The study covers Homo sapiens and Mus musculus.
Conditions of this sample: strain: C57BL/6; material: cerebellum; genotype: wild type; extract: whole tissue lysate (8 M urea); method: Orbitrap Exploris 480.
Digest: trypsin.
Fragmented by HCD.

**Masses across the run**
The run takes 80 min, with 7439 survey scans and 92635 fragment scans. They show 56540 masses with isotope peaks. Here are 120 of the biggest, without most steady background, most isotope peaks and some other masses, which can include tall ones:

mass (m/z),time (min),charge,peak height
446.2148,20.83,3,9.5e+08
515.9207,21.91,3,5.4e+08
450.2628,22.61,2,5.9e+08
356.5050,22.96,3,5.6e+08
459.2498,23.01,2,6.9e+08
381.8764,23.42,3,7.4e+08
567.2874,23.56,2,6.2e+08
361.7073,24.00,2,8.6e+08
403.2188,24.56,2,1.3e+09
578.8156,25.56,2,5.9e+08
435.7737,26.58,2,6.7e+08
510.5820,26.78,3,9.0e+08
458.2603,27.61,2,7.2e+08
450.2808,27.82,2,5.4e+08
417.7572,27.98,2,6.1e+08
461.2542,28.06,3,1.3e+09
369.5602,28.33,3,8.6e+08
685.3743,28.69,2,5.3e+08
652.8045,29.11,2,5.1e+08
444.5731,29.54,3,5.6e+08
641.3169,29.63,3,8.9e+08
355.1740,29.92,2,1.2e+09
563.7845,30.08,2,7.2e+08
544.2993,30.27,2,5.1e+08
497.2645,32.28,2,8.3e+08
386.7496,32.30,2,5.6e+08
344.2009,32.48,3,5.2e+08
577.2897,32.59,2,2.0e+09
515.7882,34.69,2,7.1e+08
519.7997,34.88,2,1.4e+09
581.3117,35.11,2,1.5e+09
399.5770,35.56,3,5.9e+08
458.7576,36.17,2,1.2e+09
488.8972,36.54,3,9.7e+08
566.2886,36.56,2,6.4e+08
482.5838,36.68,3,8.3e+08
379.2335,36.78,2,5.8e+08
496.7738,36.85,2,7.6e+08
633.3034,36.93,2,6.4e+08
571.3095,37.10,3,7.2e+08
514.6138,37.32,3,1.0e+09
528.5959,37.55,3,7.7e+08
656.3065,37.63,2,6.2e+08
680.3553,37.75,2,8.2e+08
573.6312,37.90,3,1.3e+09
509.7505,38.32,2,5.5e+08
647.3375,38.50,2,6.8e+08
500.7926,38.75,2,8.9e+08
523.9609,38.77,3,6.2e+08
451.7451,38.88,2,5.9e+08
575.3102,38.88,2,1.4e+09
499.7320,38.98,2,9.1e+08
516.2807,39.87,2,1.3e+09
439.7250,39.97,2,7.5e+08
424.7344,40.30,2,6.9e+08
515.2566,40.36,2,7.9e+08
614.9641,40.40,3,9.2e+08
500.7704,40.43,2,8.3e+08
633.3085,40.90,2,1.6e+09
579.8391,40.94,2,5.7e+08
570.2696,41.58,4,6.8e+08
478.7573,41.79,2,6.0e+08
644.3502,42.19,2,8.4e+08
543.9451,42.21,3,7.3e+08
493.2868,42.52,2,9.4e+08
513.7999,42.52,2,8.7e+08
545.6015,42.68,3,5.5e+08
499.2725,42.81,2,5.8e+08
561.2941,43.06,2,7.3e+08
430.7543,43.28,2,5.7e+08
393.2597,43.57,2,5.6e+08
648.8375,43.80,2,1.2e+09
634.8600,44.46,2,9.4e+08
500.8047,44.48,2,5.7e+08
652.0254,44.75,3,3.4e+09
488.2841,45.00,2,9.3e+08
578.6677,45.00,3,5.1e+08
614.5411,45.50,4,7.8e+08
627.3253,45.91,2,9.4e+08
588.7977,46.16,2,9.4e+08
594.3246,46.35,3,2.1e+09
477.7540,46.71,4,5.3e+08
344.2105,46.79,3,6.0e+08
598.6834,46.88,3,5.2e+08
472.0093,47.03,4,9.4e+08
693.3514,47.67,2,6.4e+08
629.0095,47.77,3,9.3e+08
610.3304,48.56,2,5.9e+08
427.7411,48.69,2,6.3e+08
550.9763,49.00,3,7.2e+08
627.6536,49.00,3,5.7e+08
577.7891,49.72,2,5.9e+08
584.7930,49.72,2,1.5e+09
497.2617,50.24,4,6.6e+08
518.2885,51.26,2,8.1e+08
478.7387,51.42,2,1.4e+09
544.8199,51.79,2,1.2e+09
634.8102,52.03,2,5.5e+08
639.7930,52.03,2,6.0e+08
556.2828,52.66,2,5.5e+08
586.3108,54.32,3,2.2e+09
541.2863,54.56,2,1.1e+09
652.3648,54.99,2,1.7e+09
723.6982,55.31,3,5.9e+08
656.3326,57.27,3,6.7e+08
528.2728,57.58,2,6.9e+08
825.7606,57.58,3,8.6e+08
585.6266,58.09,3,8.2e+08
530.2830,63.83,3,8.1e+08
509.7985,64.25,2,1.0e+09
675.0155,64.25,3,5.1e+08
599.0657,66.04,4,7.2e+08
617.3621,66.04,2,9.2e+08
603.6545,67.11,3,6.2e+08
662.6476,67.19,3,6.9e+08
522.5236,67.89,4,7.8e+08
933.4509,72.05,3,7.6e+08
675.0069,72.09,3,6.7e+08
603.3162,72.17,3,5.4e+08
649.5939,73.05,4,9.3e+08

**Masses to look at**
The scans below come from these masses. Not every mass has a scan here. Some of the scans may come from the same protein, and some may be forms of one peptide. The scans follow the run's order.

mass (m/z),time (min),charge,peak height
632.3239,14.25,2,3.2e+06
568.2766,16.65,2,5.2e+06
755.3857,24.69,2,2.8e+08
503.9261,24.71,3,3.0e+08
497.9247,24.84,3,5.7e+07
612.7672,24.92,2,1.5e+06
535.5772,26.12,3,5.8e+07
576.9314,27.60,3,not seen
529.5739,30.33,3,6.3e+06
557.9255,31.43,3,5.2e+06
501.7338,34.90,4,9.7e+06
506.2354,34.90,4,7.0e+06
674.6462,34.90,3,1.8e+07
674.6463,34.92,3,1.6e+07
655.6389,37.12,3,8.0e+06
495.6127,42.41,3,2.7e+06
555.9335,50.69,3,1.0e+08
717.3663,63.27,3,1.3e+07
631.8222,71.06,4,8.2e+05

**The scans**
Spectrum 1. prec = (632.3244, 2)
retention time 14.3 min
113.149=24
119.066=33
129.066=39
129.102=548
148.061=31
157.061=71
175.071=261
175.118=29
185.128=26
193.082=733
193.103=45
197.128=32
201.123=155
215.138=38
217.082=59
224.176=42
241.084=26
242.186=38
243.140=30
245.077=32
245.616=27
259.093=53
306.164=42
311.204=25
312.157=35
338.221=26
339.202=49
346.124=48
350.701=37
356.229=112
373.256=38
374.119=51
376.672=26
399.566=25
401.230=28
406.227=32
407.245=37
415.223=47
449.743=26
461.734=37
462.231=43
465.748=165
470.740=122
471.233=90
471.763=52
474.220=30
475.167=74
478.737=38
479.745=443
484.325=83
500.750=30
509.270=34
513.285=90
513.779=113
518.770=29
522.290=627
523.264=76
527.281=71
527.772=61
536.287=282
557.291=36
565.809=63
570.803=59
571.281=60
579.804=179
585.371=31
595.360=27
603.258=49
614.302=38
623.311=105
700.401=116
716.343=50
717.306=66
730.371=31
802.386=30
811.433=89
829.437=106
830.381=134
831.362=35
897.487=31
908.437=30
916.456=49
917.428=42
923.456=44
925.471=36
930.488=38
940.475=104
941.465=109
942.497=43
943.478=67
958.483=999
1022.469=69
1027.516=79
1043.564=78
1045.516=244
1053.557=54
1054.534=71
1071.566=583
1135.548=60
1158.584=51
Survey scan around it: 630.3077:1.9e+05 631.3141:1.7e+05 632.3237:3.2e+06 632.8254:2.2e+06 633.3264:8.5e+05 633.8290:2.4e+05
Match: KLNKTDEEISS - very high
Identified fragments: y2-18 at 175.071, y2 at 193.082, int. IS at 201.123, int. TD at 217.082, b2-18 at 224.176, int. EE-18 at 241.084, b2 at 242.186, int. DE at 245.077, int. EE at 259.093, y3 at 306.164, b3-18 at 338.221, b3-17 at 339.202, int. TDE at 346.124, b6^2 at 350.701, b3 at 356.229, int. DEE at 374.119, b7^2 at 415.223, b8-18^2 at 470.740, b8-17^2 at 471.233, int. KTDE at 474.220, int. TDEE at 475.167, b8^2 at 479.745, b4 at 484.325, b9-18^2 at 527.281, b9-17^2 at 527.772, b9^2 at 536.287, b10-18^2 at 570.803, b10^2 at 579.804, b5 at 585.371, p-18^2 at 623.311, b6 at 700.401, b7-18 at 811.433, b7 at 829.437, a8 at 930.488, b8-18 at 940.475, b8-17 at 941.465, b8 at 958.483, y9 at 1022.469, b9-18 at 1053.557, b9-17 at 1054.534, b9 at 1071.566, y10 at 1135.548

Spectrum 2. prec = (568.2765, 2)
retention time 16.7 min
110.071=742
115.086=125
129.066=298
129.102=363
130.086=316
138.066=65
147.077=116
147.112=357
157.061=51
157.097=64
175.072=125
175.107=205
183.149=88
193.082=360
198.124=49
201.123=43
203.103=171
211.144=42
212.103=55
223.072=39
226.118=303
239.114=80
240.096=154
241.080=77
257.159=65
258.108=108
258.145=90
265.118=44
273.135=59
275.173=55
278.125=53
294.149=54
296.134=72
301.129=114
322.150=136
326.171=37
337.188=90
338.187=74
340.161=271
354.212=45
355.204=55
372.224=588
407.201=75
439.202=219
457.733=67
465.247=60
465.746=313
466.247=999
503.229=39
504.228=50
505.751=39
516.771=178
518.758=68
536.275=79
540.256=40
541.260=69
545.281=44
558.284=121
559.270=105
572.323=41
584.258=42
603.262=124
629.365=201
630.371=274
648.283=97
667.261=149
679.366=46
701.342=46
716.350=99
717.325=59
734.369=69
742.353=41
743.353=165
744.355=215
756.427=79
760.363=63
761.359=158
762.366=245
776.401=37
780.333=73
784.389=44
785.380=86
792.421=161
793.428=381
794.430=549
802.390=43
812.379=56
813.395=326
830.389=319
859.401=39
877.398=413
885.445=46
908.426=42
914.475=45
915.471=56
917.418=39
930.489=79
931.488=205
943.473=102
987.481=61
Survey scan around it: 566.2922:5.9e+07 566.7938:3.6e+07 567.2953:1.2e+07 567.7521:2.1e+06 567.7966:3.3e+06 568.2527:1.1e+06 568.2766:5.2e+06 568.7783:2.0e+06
Compared with scan 1, the neutral mass is about 128.10 Da lighter. Recurring here: scan 1's y2. Shifted by that mass: that scan's b7 to 701.342 (b6 here), b8 to 830.389 (b7 here), b9 to 943.473 (b8 here).
Match: LNKTDEEISS - high
Identified fragments: y2-18 at 175.072, y2 at 193.082, y9-17^2 at 503.229, p-18^2 at 559.270, b6 at 701.342, y7 at 780.333, a7 at 802.390, b7-18 at 812.379, b7 at 830.389, y8 at 908.426, a8 at 915.471, b8 at 943.473

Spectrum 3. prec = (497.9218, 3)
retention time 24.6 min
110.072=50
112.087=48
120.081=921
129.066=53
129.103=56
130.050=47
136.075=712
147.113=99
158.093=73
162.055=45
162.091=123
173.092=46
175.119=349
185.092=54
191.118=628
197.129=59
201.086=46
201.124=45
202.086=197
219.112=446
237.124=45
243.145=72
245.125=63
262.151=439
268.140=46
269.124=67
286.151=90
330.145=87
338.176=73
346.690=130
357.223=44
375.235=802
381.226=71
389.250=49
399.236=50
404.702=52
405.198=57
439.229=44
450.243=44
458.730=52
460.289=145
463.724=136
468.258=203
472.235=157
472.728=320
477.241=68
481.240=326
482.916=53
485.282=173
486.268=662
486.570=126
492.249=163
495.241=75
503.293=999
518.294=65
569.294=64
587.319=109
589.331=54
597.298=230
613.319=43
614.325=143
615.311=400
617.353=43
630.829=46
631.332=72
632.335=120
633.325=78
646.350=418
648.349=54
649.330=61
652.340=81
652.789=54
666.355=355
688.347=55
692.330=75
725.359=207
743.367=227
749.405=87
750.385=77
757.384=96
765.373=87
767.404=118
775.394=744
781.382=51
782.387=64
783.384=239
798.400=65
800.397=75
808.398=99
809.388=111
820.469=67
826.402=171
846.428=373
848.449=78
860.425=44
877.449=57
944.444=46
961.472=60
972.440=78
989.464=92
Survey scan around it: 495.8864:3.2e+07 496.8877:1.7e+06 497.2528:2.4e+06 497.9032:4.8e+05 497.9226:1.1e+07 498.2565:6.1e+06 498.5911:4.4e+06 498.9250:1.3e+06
Match: ERISEQT[Dehydrated]YQLSR - high
Identified fragments: imm. R-17 at 112.087, imm. Y at 136.075, y1-17 at 158.093, y1 at 175.119, b3-18^2 at 191.118, int. IS at 201.124, y4-18^2 at 243.145, y2-17 at 245.125, y2 at 262.151, b2-18 at 268.140, b2-17 at 269.124, b2 at 286.151, y3-18 at 357.223, y3 at 375.235, b3-18 at 381.226, b3 at 399.236, b7-18^2 at 404.702, b7-17^2 at 405.198, y7^2 at 439.229, b4-18 at 468.258, y4-18 at 485.282, b4 at 486.268, p-17^3 at 492.249, b8^2 at 495.241, y4 at 503.293, b5-18 at 597.298, b5 at 615.311, y5-18 at 648.349, y5-17 at 649.330, y5 at 666.355, b6-18 at 725.359, b6 at 743.367, b7-18 at 808.398, b7-17 at 809.388, b7 at 826.402, y7-17 at 860.425, y7 at 877.449, a8 at 961.472, b8-17 at 972.440, b8 at 989.464

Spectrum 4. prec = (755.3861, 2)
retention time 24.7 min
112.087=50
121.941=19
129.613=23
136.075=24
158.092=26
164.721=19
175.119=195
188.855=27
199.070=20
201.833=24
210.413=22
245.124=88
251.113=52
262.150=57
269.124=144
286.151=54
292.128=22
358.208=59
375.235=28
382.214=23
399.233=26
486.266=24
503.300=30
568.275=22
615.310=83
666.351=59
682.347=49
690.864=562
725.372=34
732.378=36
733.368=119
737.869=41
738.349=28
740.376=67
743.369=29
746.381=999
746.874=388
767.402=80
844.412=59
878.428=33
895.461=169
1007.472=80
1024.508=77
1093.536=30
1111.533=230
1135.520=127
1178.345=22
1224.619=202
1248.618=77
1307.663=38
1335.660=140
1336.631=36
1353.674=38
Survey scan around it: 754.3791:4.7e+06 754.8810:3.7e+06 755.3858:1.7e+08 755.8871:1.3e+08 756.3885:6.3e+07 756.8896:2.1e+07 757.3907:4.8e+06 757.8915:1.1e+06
Against scan 3, the neutral mass is about 18.01 Da heavier. Recurring here: scan 3's b4, b5, b6, y1, y2, y3, y4 and y5. Moved by the same mass: that scan's b7 to 844.412, b8 to 1007.472, y7 to 895.461.
Match: ERISEQTYQLSR - very high
Identified fragments: imm. R-17 at 112.087, imm. Y at 136.075, y1-17 at 158.092, y1 at 175.119, y2-17 at 245.124, y2 at 262.150, b2-17 at 269.124, b2 at 286.151, int. YQ at 292.128, y3-17 at 358.208, y3 at 375.235, b3-17 at 382.214, b3 at 399.233, b4 at 486.266, y4 at 503.300, b9^2 at 568.275, b5 at 615.310, y5 at 666.351, y11-17^2 at 682.347, y11^2 at 690.864, b6 at 743.369, p-18^2 at 746.381, p-17^2 at 746.874, y6 at 767.402, b7 at 844.412, y7-17 at 878.428, y7 at 895.461, b8 at 1007.472, y8 at 1024.508, y9-18 at 1093.536, y9 at 1111.533, b9 at 1135.520, y10 at 1224.619, b10 at 1248.618, a11 at 1307.663, b11 at 1335.660

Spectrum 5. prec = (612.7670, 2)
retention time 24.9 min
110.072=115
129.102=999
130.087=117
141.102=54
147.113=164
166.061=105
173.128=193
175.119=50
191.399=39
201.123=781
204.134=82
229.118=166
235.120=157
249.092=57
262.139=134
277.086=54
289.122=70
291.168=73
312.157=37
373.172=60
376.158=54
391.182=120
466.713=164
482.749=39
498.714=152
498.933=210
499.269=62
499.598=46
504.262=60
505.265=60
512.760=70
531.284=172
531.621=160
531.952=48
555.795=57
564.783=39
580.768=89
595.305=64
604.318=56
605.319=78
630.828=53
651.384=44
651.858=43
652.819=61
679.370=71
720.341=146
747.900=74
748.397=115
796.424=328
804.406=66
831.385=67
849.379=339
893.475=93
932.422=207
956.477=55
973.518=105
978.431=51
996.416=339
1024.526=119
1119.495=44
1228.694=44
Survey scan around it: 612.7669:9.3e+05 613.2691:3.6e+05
Match: DIM[Oxidation]EDTIEDK - very high
Identified fragments: y1-18 at 129.102, y1-17 at 130.087, y1 at 147.113, a2 at 201.123, b2 at 229.118, y2 at 262.139, b3-64 at 312.157, y3-18 at 373.172, b3 at 376.158, y3 at 391.182, y8-64^2 at 466.713, y8^2 at 498.714, y4 at 504.262, p-64^2 at 580.768, y5 at 605.319, y6 at 720.341, y7 at 849.379, y8-64 at 932.422, y8 at 996.416

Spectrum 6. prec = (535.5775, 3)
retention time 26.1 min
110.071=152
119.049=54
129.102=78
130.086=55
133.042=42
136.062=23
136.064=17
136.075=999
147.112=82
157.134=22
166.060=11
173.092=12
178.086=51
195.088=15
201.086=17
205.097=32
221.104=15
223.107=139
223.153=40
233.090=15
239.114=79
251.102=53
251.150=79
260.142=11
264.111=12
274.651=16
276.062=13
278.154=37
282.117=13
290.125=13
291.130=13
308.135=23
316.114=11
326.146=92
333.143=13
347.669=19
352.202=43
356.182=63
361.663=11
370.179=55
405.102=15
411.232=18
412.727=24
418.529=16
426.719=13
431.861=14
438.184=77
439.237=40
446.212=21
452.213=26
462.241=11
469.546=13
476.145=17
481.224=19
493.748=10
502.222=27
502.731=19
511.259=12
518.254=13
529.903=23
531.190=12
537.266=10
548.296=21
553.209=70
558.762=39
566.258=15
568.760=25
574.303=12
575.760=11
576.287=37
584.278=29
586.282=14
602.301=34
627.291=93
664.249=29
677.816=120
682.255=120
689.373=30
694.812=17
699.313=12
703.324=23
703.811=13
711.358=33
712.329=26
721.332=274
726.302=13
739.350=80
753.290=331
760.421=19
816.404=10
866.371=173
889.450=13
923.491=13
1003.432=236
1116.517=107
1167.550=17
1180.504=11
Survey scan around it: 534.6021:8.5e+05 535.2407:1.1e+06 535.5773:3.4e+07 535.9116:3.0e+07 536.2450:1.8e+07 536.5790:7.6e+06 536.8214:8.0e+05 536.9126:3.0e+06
Match: YSTHLHLAEDC[Carbamidomethyl]MK - very high
Identified fragments: imm. H at 110.071, y1-18 at 129.102, y1-17 at 130.086, imm. C(cam) at 133.042, imm. Y at 136.075, y1 at 147.112, int. AE-28 at 173.092, int. AE at 201.086, int. TH-18 at 221.104, a2 at 223.107, int. HL-28 at 223.153, b2-18 at 233.090, int. TH at 239.114, b2 at 251.102, int. HL at 251.150, y2-18 at 260.142, int. DC[Carbamidomethyl] at 276.062, y2 at 278.154, int. STH-18 at 308.135, int. AED at 316.114, int. STH at 326.146, b6^2 at 370.179, y10^3 at 418.529, b7^2 at 426.719, y3 at 438.184, y11^3 at 452.213, b8^2 at 462.241, int. AEDC[Carbamidomethyl] at 476.145, y12^3 at 481.224, y8^2 at 502.222, p-17^3 at 529.903, y4 at 553.209, y9^2 at 558.762, b10^2 at 584.278, b5 at 602.301, y10^2 at 627.291, y5-18 at 664.249, y11^2 at 677.816, y5 at 682.255, a6 at 711.358, y12-18^2 at 712.329, y12^2 at 721.332, b6 at 739.350, y6 at 753.290, y7 at 866.371, y8 at 1003.432, y9 at 1116.517, b10 at 1167.550

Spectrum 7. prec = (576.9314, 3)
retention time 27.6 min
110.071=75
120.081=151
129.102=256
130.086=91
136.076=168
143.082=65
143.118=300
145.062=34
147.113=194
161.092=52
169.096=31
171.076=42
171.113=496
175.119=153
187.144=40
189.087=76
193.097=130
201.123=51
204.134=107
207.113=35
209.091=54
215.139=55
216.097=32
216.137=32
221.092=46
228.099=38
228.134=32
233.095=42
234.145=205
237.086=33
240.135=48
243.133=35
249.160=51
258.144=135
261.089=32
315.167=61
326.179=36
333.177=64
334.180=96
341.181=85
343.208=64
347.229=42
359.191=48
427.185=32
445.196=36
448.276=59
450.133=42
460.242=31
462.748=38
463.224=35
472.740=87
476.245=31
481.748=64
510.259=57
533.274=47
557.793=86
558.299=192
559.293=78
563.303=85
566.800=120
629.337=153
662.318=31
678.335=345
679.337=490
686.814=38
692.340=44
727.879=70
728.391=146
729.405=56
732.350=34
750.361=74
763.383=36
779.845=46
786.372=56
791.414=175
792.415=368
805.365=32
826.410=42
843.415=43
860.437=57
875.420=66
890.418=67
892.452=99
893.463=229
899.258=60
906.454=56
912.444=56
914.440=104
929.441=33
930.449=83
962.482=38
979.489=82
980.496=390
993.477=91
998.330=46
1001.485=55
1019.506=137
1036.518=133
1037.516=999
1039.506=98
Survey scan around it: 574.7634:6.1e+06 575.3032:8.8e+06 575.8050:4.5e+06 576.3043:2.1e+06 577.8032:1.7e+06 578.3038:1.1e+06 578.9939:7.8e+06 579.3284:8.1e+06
Match: GLGEDTYSGVTDC[Carbamidomethyl]ARK - high
Identified fragments: y1-18 at 129.102, y1-17 at 130.086, imm. Y at 136.076, a2 at 143.118, y1 at 147.113, b2 at 171.113, b3 at 228.134, y12^2 at 686.814, y6-18 at 732.350, y6 at 750.361, y14^2 at 779.845, y8 at 906.454, y9 at 993.477

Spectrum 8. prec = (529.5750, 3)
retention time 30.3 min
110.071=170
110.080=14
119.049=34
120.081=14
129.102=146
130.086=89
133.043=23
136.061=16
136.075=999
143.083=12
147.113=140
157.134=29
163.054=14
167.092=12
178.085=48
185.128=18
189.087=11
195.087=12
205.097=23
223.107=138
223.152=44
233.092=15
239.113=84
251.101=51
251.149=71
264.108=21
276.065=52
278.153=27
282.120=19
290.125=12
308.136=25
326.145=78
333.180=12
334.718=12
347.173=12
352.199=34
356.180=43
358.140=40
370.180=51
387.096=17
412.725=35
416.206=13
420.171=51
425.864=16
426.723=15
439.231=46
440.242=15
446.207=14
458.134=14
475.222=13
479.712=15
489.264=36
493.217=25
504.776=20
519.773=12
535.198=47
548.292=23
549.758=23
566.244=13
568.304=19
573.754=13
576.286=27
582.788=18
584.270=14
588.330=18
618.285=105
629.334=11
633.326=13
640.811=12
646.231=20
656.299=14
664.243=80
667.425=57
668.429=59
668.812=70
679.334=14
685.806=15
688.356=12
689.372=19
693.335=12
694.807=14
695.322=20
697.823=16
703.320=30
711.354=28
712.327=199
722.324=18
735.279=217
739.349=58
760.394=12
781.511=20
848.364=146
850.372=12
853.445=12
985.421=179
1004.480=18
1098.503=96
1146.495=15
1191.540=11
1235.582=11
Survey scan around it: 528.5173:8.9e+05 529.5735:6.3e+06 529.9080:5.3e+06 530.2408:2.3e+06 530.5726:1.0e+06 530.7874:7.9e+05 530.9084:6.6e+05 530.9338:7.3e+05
Compared with scan 6, the neutral mass is about 18.01 Da lighter. Recurring here: that scan's b2, b6, b6^2, b7^2, y1 and y2. Shifted by that mass: scan 6's y4 to 535.198, y5 to 664.243, y6 to 735.279, y7 to 848.364, y8 to 985.421.
Match: YSTHLHLAED[Dehydrated]C[Carbamidomethyl]MK - moderate; or YSTHLHLAE[Dehydrated]DC[Carbamidomethyl]MK - very low
Same sequence; the site is what is uncertain.
Identified fragments (first sequence): imm. H at 110.071, y1-18 at 129.102, y1-17 at 130.086, imm. C(cam) at 133.043, imm. Y at 136.075, y1 at 147.113, int. LA-28 at 157.134, int. LA at 185.128, int. ST at 189.087, a2 at 223.107, b2-18 at 233.092, int. TH at 239.113, b2 at 251.101, int. HL at 251.149, y2 at 278.153, int. STH-18 at 308.136, int. STH at 326.145, int. THL at 352.199, b6^2 at 370.180, int. ED[Dehydrated]C[Carbamidomethyl] at 387.096, y3-18 at 420.171, b7^2 at 426.723, int. STHL at 439.231, y11^3 at 446.207, int. AED[Dehydrated]C[Carbamidomethyl] at 458.134, y12^3 at 475.222, y8^2 at 493.217, y4 at 535.198, y9^2 at 549.758, y10^2 at 618.285, y5-18 at 646.231, y5 at 664.243, y11^2 at 668.812, y12-18^2 at 703.320, a6 at 711.354, y12^2 at 712.327, y6 at 735.279, b6 at 739.349, y7 at 848.364, y8 at 985.421, y9 at 1098.503, y10 at 1235.582

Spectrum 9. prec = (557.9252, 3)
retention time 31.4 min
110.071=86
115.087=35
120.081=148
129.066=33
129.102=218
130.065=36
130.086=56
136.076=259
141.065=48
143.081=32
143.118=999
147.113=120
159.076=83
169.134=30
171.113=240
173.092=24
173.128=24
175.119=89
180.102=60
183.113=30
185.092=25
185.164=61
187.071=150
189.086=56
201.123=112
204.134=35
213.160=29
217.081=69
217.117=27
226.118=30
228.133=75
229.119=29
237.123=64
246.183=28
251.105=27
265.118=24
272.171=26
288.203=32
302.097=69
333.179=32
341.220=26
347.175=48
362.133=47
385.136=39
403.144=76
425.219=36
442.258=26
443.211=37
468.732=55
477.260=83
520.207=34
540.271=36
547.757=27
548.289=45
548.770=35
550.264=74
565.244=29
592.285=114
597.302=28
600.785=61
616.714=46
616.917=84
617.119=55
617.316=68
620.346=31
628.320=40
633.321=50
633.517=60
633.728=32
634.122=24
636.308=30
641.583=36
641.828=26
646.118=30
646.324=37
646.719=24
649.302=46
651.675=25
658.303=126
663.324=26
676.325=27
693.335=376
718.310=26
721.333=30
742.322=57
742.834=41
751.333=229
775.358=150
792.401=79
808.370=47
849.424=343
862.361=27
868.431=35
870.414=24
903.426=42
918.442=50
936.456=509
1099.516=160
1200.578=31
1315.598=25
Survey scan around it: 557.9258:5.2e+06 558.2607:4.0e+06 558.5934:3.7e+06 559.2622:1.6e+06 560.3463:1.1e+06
Against scan 7, this peptide measures about 57.02 Da lighter. Shared peaks include scan 7's b2, b3 and y1. Moved by the same mass, divided by the ion's charge: scan 7's y6 to 693.335, y8 to 849.424, y9 to 936.456, y12^2 to 658.303, y14^2 to 751.333.
Match: GLGEDTYSGVTDCARK - very high
Identified fragments: y1-18 at 129.102, y1-17 at 130.086, imm. Y at 136.076, a2 at 143.118, y1 at 147.113, int. GE-28 at 159.076, b2 at 171.113, int. VT-28 at 173.128, int. VT-18 at 183.113, int. GE at 187.071, int. DT-28 at 189.086, int. VT at 201.123, int. DT at 217.081, b3 at 228.133, int. TY-28 at 237.123, int. YS at 251.105, int. TY at 265.118, int. GED at 302.097, y6^2 at 347.175, int. GEDT at 403.144, y8^2 at 425.219, y9^2 at 468.732, y4 at 477.260, y10^2 at 550.264, y5 at 592.285, y11^2 at 600.785, y12-18^2 at 649.302, y12^2 at 658.303, y6 at 693.335, b7-18 at 718.310, y14-18^2 at 742.322, y14^2 at 751.333, y7 at 792.401, y8 at 849.424, b9-18 at 862.361, y9-18 at 918.442, y9 at 936.456, y10 at 1099.516, y11 at 1200.578, y12 at 1315.598

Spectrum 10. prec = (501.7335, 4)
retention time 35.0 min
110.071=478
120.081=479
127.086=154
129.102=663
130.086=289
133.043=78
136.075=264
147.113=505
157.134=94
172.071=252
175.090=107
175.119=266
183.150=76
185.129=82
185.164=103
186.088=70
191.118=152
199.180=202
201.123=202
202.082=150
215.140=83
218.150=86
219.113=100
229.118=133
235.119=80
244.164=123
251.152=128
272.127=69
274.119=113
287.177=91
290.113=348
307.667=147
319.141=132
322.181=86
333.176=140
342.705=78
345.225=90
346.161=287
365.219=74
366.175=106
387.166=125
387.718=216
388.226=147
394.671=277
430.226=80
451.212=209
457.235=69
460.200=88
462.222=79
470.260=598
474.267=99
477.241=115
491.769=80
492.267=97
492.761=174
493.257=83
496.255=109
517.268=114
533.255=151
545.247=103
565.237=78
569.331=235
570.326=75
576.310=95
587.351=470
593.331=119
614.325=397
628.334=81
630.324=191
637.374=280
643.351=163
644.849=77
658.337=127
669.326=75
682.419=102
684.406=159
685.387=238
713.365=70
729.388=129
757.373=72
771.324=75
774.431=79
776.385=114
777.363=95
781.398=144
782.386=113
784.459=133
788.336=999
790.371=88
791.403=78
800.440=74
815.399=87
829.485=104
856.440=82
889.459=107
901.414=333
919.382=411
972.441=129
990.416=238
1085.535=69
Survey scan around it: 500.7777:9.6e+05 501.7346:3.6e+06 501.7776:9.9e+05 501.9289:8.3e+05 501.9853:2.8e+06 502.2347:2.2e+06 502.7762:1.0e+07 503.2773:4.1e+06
Match: LC[Carbamidomethyl]RVEQDLAMGT[Dehydrated]DAEGEK - moderate; or LC[Carbamidomethyl]RVEQDLAMGTD[Dehydrated]AEGEK - very low
Same sequence; the site is what is uncertain.
Identified fragments (first sequence): y1-18 at 129.102, y1-17 at 130.086, imm. C(cam) at 133.043, y1 at 147.113, b2 at 274.119, y3 at 333.176, y8^2 at 394.671, b3 at 430.226, b7^2 at 451.212, y9^2 at 460.200, y4 at 462.222, y5 at 533.255, int. C[Carbamidomethyl]RVE at 545.247, b5 at 658.337, y8-17 at 771.324, y8 at 788.336, b7 at 901.414, y9 at 919.382, y10 at 990.416, b9 at 1085.535

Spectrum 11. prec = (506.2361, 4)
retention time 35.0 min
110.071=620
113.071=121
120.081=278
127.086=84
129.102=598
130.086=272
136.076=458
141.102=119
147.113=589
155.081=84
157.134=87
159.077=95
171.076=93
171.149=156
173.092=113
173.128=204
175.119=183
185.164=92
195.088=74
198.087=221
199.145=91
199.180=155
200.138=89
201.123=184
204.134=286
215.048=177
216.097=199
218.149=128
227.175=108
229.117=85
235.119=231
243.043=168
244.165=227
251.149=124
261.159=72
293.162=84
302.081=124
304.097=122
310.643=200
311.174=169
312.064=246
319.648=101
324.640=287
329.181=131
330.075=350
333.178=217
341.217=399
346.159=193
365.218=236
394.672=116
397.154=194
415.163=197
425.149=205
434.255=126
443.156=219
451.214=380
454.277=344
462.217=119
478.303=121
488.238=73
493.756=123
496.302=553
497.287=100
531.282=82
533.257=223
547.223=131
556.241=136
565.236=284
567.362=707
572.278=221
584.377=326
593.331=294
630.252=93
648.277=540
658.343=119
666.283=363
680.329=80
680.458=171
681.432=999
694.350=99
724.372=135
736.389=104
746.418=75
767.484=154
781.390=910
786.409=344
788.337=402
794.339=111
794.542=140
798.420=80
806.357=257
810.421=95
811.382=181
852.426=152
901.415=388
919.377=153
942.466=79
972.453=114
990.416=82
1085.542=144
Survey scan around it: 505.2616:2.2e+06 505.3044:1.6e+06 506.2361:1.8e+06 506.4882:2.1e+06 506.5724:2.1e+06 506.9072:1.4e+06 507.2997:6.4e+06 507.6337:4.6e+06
Match: LC[Carbamidomethyl]RVEQDLAMGTDAEGEK - very high
Identified fragments: y1-18 at 129.102, y1-17 at 130.086, y1 at 147.113, y6^2 at 324.640, y3 at 333.178, y8-18^2 at 394.672, b7^2 at 451.214, y4 at 462.217, y5 at 533.257, y6 at 648.277, b5 at 658.343, y8-18 at 788.337, y8 at 806.357, b7 at 901.415, y9-18 at 919.377, y10-18 at 990.416, b9 at 1085.542

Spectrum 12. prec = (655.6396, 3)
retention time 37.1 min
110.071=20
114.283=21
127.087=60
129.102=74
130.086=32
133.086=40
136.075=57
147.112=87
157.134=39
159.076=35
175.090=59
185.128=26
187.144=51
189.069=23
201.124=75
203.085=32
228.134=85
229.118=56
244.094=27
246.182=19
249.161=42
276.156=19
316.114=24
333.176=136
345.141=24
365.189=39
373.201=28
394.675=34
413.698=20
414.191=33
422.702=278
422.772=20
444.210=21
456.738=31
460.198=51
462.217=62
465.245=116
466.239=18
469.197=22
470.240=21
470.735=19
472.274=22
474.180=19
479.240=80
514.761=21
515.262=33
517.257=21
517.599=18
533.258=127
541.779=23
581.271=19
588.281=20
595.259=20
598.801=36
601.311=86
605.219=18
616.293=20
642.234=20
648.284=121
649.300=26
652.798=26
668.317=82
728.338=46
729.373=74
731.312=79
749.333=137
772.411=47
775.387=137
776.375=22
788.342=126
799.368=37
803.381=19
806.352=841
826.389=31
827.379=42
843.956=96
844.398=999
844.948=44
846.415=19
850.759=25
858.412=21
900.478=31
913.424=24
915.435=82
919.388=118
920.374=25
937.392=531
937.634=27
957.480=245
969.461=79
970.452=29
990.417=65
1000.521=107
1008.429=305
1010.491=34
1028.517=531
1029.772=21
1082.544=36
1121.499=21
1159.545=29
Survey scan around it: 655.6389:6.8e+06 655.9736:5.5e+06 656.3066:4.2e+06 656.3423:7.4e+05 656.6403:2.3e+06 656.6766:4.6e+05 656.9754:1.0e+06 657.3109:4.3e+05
Compared with scan 11, the neutral mass is about 57.02 Da lighter. The peaks in common include that scan's y1, y3, y4, y5, y6 and y8. Moved by the same mass, divided by the ion's charge: scan 11's b5 to 601.311, b7 to 844.398, b7^2 to 422.702, b9 to 1028.517.
Match: LCRVEQDLAMGTDAEGEK - very high
Identified fragments: y1-18 at 129.102, y1-17 at 130.086, y1 at 147.112, int. LA-28 at 157.134, int. GT at 159.076, int. AM-28 at 175.090, int. LA at 185.128, int. MG at 189.069, int. VE-28 at 201.124, int. AM at 203.085, int. VE at 229.118, int. QD at 244.094, y2 at 276.156, int. DAE at 316.114, y3 at 333.176, int. GTDA at 345.141, b6^2 at 365.189, b3 at 373.201, y8-18^2 at 394.675, b7-18^2 at 413.698, b7-17^2 at 414.191, b7^2 at 422.702, y4-18 at 444.210, y9-18^2 at 460.198, y4 at 462.217, y9^2 at 469.197, b8-18^2 at 470.240, b8-17^2 at 470.735, b4 at 472.274, b8^2 at 479.240, b9^2 at 514.761, y5 at 533.258, b5 at 601.311, y6 at 648.284, b6 at 729.373, y7-18 at 731.312, y7 at 749.333, y8-18 at 788.342, y8 at 806.352, b7-18 at 826.389, b7-17 at 827.379, b7 at 844.398, y9-18 at 919.388, y9-17 at 920.374, y9 at 937.392, b8 at 957.480, y10-18 at 990.417, a9 at 1000.521, y10 at 1008.429, b9 at 1028.517, y11 at 1121.499, b10 at 1159.545

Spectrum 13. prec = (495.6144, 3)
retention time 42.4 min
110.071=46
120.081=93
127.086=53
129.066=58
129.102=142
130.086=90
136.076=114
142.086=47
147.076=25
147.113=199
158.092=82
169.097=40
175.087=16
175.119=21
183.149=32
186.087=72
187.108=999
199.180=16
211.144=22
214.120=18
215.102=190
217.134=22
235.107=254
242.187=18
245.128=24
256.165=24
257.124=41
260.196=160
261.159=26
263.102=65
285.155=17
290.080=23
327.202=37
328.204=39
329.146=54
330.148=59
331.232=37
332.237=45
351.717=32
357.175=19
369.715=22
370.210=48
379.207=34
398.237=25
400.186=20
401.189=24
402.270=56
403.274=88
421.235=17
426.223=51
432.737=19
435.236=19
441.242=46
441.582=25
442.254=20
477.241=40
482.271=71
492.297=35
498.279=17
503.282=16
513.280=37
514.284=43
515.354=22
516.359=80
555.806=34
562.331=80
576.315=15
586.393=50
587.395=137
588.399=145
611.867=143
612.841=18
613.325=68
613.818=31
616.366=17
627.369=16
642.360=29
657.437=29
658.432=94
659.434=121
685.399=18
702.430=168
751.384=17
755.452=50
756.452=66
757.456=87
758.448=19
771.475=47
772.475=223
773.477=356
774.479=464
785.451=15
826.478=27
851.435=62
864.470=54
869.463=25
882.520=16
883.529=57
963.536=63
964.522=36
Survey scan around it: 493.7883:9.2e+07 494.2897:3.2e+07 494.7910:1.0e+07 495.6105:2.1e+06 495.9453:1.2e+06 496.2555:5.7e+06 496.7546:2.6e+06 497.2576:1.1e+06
Match: DFVIRTHLQDLK - high
Identified fragments: imm. H at 110.071, imm. F at 120.081, y1-18 at 129.102, y1-17 at 130.086, y1 at 147.113, a2 at 235.107, y2-18 at 242.187, y2 at 260.196, b2 at 263.102, b7^2 at 435.236, y4 at 503.282, b9^2 at 555.806, y9^2 at 562.331, y10^2 at 611.867, b10^2 at 613.325, y5 at 616.366, y11^2 at 685.399, b7 at 869.463

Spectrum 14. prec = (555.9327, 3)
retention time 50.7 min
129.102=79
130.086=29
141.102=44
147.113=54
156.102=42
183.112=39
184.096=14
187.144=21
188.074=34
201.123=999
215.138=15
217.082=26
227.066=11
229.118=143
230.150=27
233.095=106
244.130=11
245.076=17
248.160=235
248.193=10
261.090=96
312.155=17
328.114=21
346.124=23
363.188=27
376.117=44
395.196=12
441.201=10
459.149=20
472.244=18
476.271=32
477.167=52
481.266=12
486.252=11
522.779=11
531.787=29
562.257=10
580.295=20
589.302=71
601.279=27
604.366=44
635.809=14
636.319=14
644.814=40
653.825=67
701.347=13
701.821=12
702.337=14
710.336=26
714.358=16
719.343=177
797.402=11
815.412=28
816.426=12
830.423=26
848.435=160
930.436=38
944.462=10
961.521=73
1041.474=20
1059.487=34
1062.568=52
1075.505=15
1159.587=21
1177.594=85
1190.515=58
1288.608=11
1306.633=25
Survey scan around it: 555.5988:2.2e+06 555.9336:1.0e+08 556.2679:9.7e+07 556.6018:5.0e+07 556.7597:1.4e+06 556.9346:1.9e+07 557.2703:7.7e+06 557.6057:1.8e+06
Compared with scan 5, this peptide measures about 441.26 Da heavier. Recurring here: scan 5's b2 and y1. Moved by the same mass, divided by the ion's charge: that scan's y8^2 to 719.343 (y12^2 here).
Match: DIMEDTIEDKLDTK - very high
Identified fragments: y1-18 at 129.102, y1-17 at 130.086, y1 at 147.113, int. TI-28 at 187.144, a2 at 201.123, int. TI at 215.138, int. DT at 217.082, int. ED-18 at 227.066, b2 at 229.118, y2-18 at 230.150, int. ME-28 at 233.095, int. DK at 244.130, int. ED at 245.076, y2 at 248.160, int. ME at 261.090, int. EDT-18 at 328.114, int. EDT at 346.124, y3 at 363.188, int. MED at 376.117, y4 at 476.271, int. MEDT at 477.167, y8^2 at 481.266, int. IEDK at 486.252, y9-18^2 at 522.779, y9^2 at 531.787, y10-18^2 at 580.295, y10^2 at 589.302, y5 at 604.366, y11-18^2 at 644.814, y11^2 at 653.825, y12-18^2 at 710.336, y12^2 at 719.343, y7-18 at 830.423, y7 at 848.435, y8 at 961.521, y9 at 1062.568, y10-18 at 1159.587, y10 at 1177.594, b10 at 1190.515, y11 at 1306.633

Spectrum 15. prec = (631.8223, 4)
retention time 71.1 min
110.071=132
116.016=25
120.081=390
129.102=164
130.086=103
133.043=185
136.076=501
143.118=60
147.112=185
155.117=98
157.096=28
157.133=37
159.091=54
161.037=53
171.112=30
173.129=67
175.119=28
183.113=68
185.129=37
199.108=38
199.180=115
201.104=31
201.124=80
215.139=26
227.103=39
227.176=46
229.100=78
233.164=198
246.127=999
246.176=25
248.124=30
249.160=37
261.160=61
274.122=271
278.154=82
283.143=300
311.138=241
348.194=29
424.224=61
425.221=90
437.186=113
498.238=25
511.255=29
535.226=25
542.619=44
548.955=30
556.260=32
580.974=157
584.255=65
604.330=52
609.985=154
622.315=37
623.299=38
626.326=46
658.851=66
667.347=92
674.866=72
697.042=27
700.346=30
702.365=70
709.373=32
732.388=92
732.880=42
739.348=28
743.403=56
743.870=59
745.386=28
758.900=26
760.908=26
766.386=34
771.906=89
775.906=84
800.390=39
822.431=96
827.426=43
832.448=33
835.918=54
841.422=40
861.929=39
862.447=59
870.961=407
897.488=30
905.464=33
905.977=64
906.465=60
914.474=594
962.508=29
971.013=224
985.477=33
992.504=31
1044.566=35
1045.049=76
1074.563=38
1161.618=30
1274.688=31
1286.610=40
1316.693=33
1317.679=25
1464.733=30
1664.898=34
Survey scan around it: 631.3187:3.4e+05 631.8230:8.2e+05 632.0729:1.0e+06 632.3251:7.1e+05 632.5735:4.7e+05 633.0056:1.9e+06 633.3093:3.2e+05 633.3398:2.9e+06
Match: C[Carbamidomethyl]LYFISPTGHSLRPLDLEFMK - very high
Identified fragments: imm. H at 110.071, imm. F at 120.081, y1-18 at 129.102, y1-17 at 130.086, a1 at 133.043, imm. Y at 136.076, y1 at 147.112, int. PT-28 at 171.112, int. IS-28 at 173.129, int. IS-18 at 183.113, int. PT at 199.108, int. IS at 201.124, int. FI-28 at 233.164, a2 at 246.127, int. FI at 261.160, b2 at 274.122, y2 at 278.154, int. YF-28 at 283.143, int. YF at 311.138, int. FIS at 348.194, int. LYF at 424.224, y3 at 425.221, b3 at 437.186, int. YFIS at 511.255, a4 at 556.260, y15^3 at 580.974, b4 at 584.255, y16^3 at 609.985, y5 at 667.347, y11^2 at 674.866, y12^2 at 743.403, y13^2 at 771.906, y14^2 at 822.431, y15-17^2 at 862.447, y15^2 at 870.961, y16-18^2 at 905.464, y16^2 at 914.474, y17-17^2 at 962.508, y17^2 at 971.013, y8 at 992.504

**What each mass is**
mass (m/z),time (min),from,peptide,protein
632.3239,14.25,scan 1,KLNKTDEEISS,Stxbp1
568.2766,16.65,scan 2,LNKTDEEISS,Stxbp1
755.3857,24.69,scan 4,ERISEQTYQLSR,Stxbp1
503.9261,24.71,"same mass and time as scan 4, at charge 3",ERISEQTYQLSR,Stxbp1
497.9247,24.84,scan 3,ERISEQT[Dehydrated]YQLSR,Stxbp1
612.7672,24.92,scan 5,DIM[Oxidation]EDTIEDK,Stxbp1
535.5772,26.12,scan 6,YSTHLHLAEDC[Carbamidomethyl]MK,Stxbp1
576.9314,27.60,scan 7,GLGEDTYSGVTDC[Carbamidomethyl]ARK,Slc25a18
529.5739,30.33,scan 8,YSTHLHLAED[Dehydrated]C[Carbamidomethyl]MK (site uncertain),Stxbp1
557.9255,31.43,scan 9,GLGEDTYSGVTDCARK,Slc25a18
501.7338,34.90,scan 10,LC[Carbamidomethyl]RVEQDLAMGT[Dehydrated]DAEGEK (site uncertain),Stxbp1
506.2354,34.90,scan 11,LC[Carbamidomethyl]RVEQDLAMGTDAEGEK,Stxbp1
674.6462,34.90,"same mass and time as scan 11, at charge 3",LC[Carbamidomethyl]RVEQDLAMGTDAEGEK,Stxbp1
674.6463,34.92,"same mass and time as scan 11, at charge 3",LC[Carbamidomethyl]RVEQDLAMGTDAEGEK,Stxbp1
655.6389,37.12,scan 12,LCRVEQDLAMGTDAEGEK,Stxbp1
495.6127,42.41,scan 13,DFVIRTHLQDLK,Septin3
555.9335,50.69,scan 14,DIMEDTIEDKLDTK,Stxbp1
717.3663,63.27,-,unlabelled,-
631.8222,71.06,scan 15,C[Carbamidomethyl]LYFISPTGHSLRPLDLEFMK,Septin3

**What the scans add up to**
- Scans 1, 2, 3, 4, 5, 6, 8, 10, 11, 12 and 14: 7 peptides of Syntaxin-binding protein 1 (Stxbp1, O08599). These scans cover residues 344-356, 365-382, 466-477, 484-497 and 584-594 of its 594 residues.
- Scans 13 and 15: 2 peptides of Neuronal-specific septin-3 (Septin3, Q9Z1S5). These scans cover residues 174-194 and 302-313 of its 350 residues.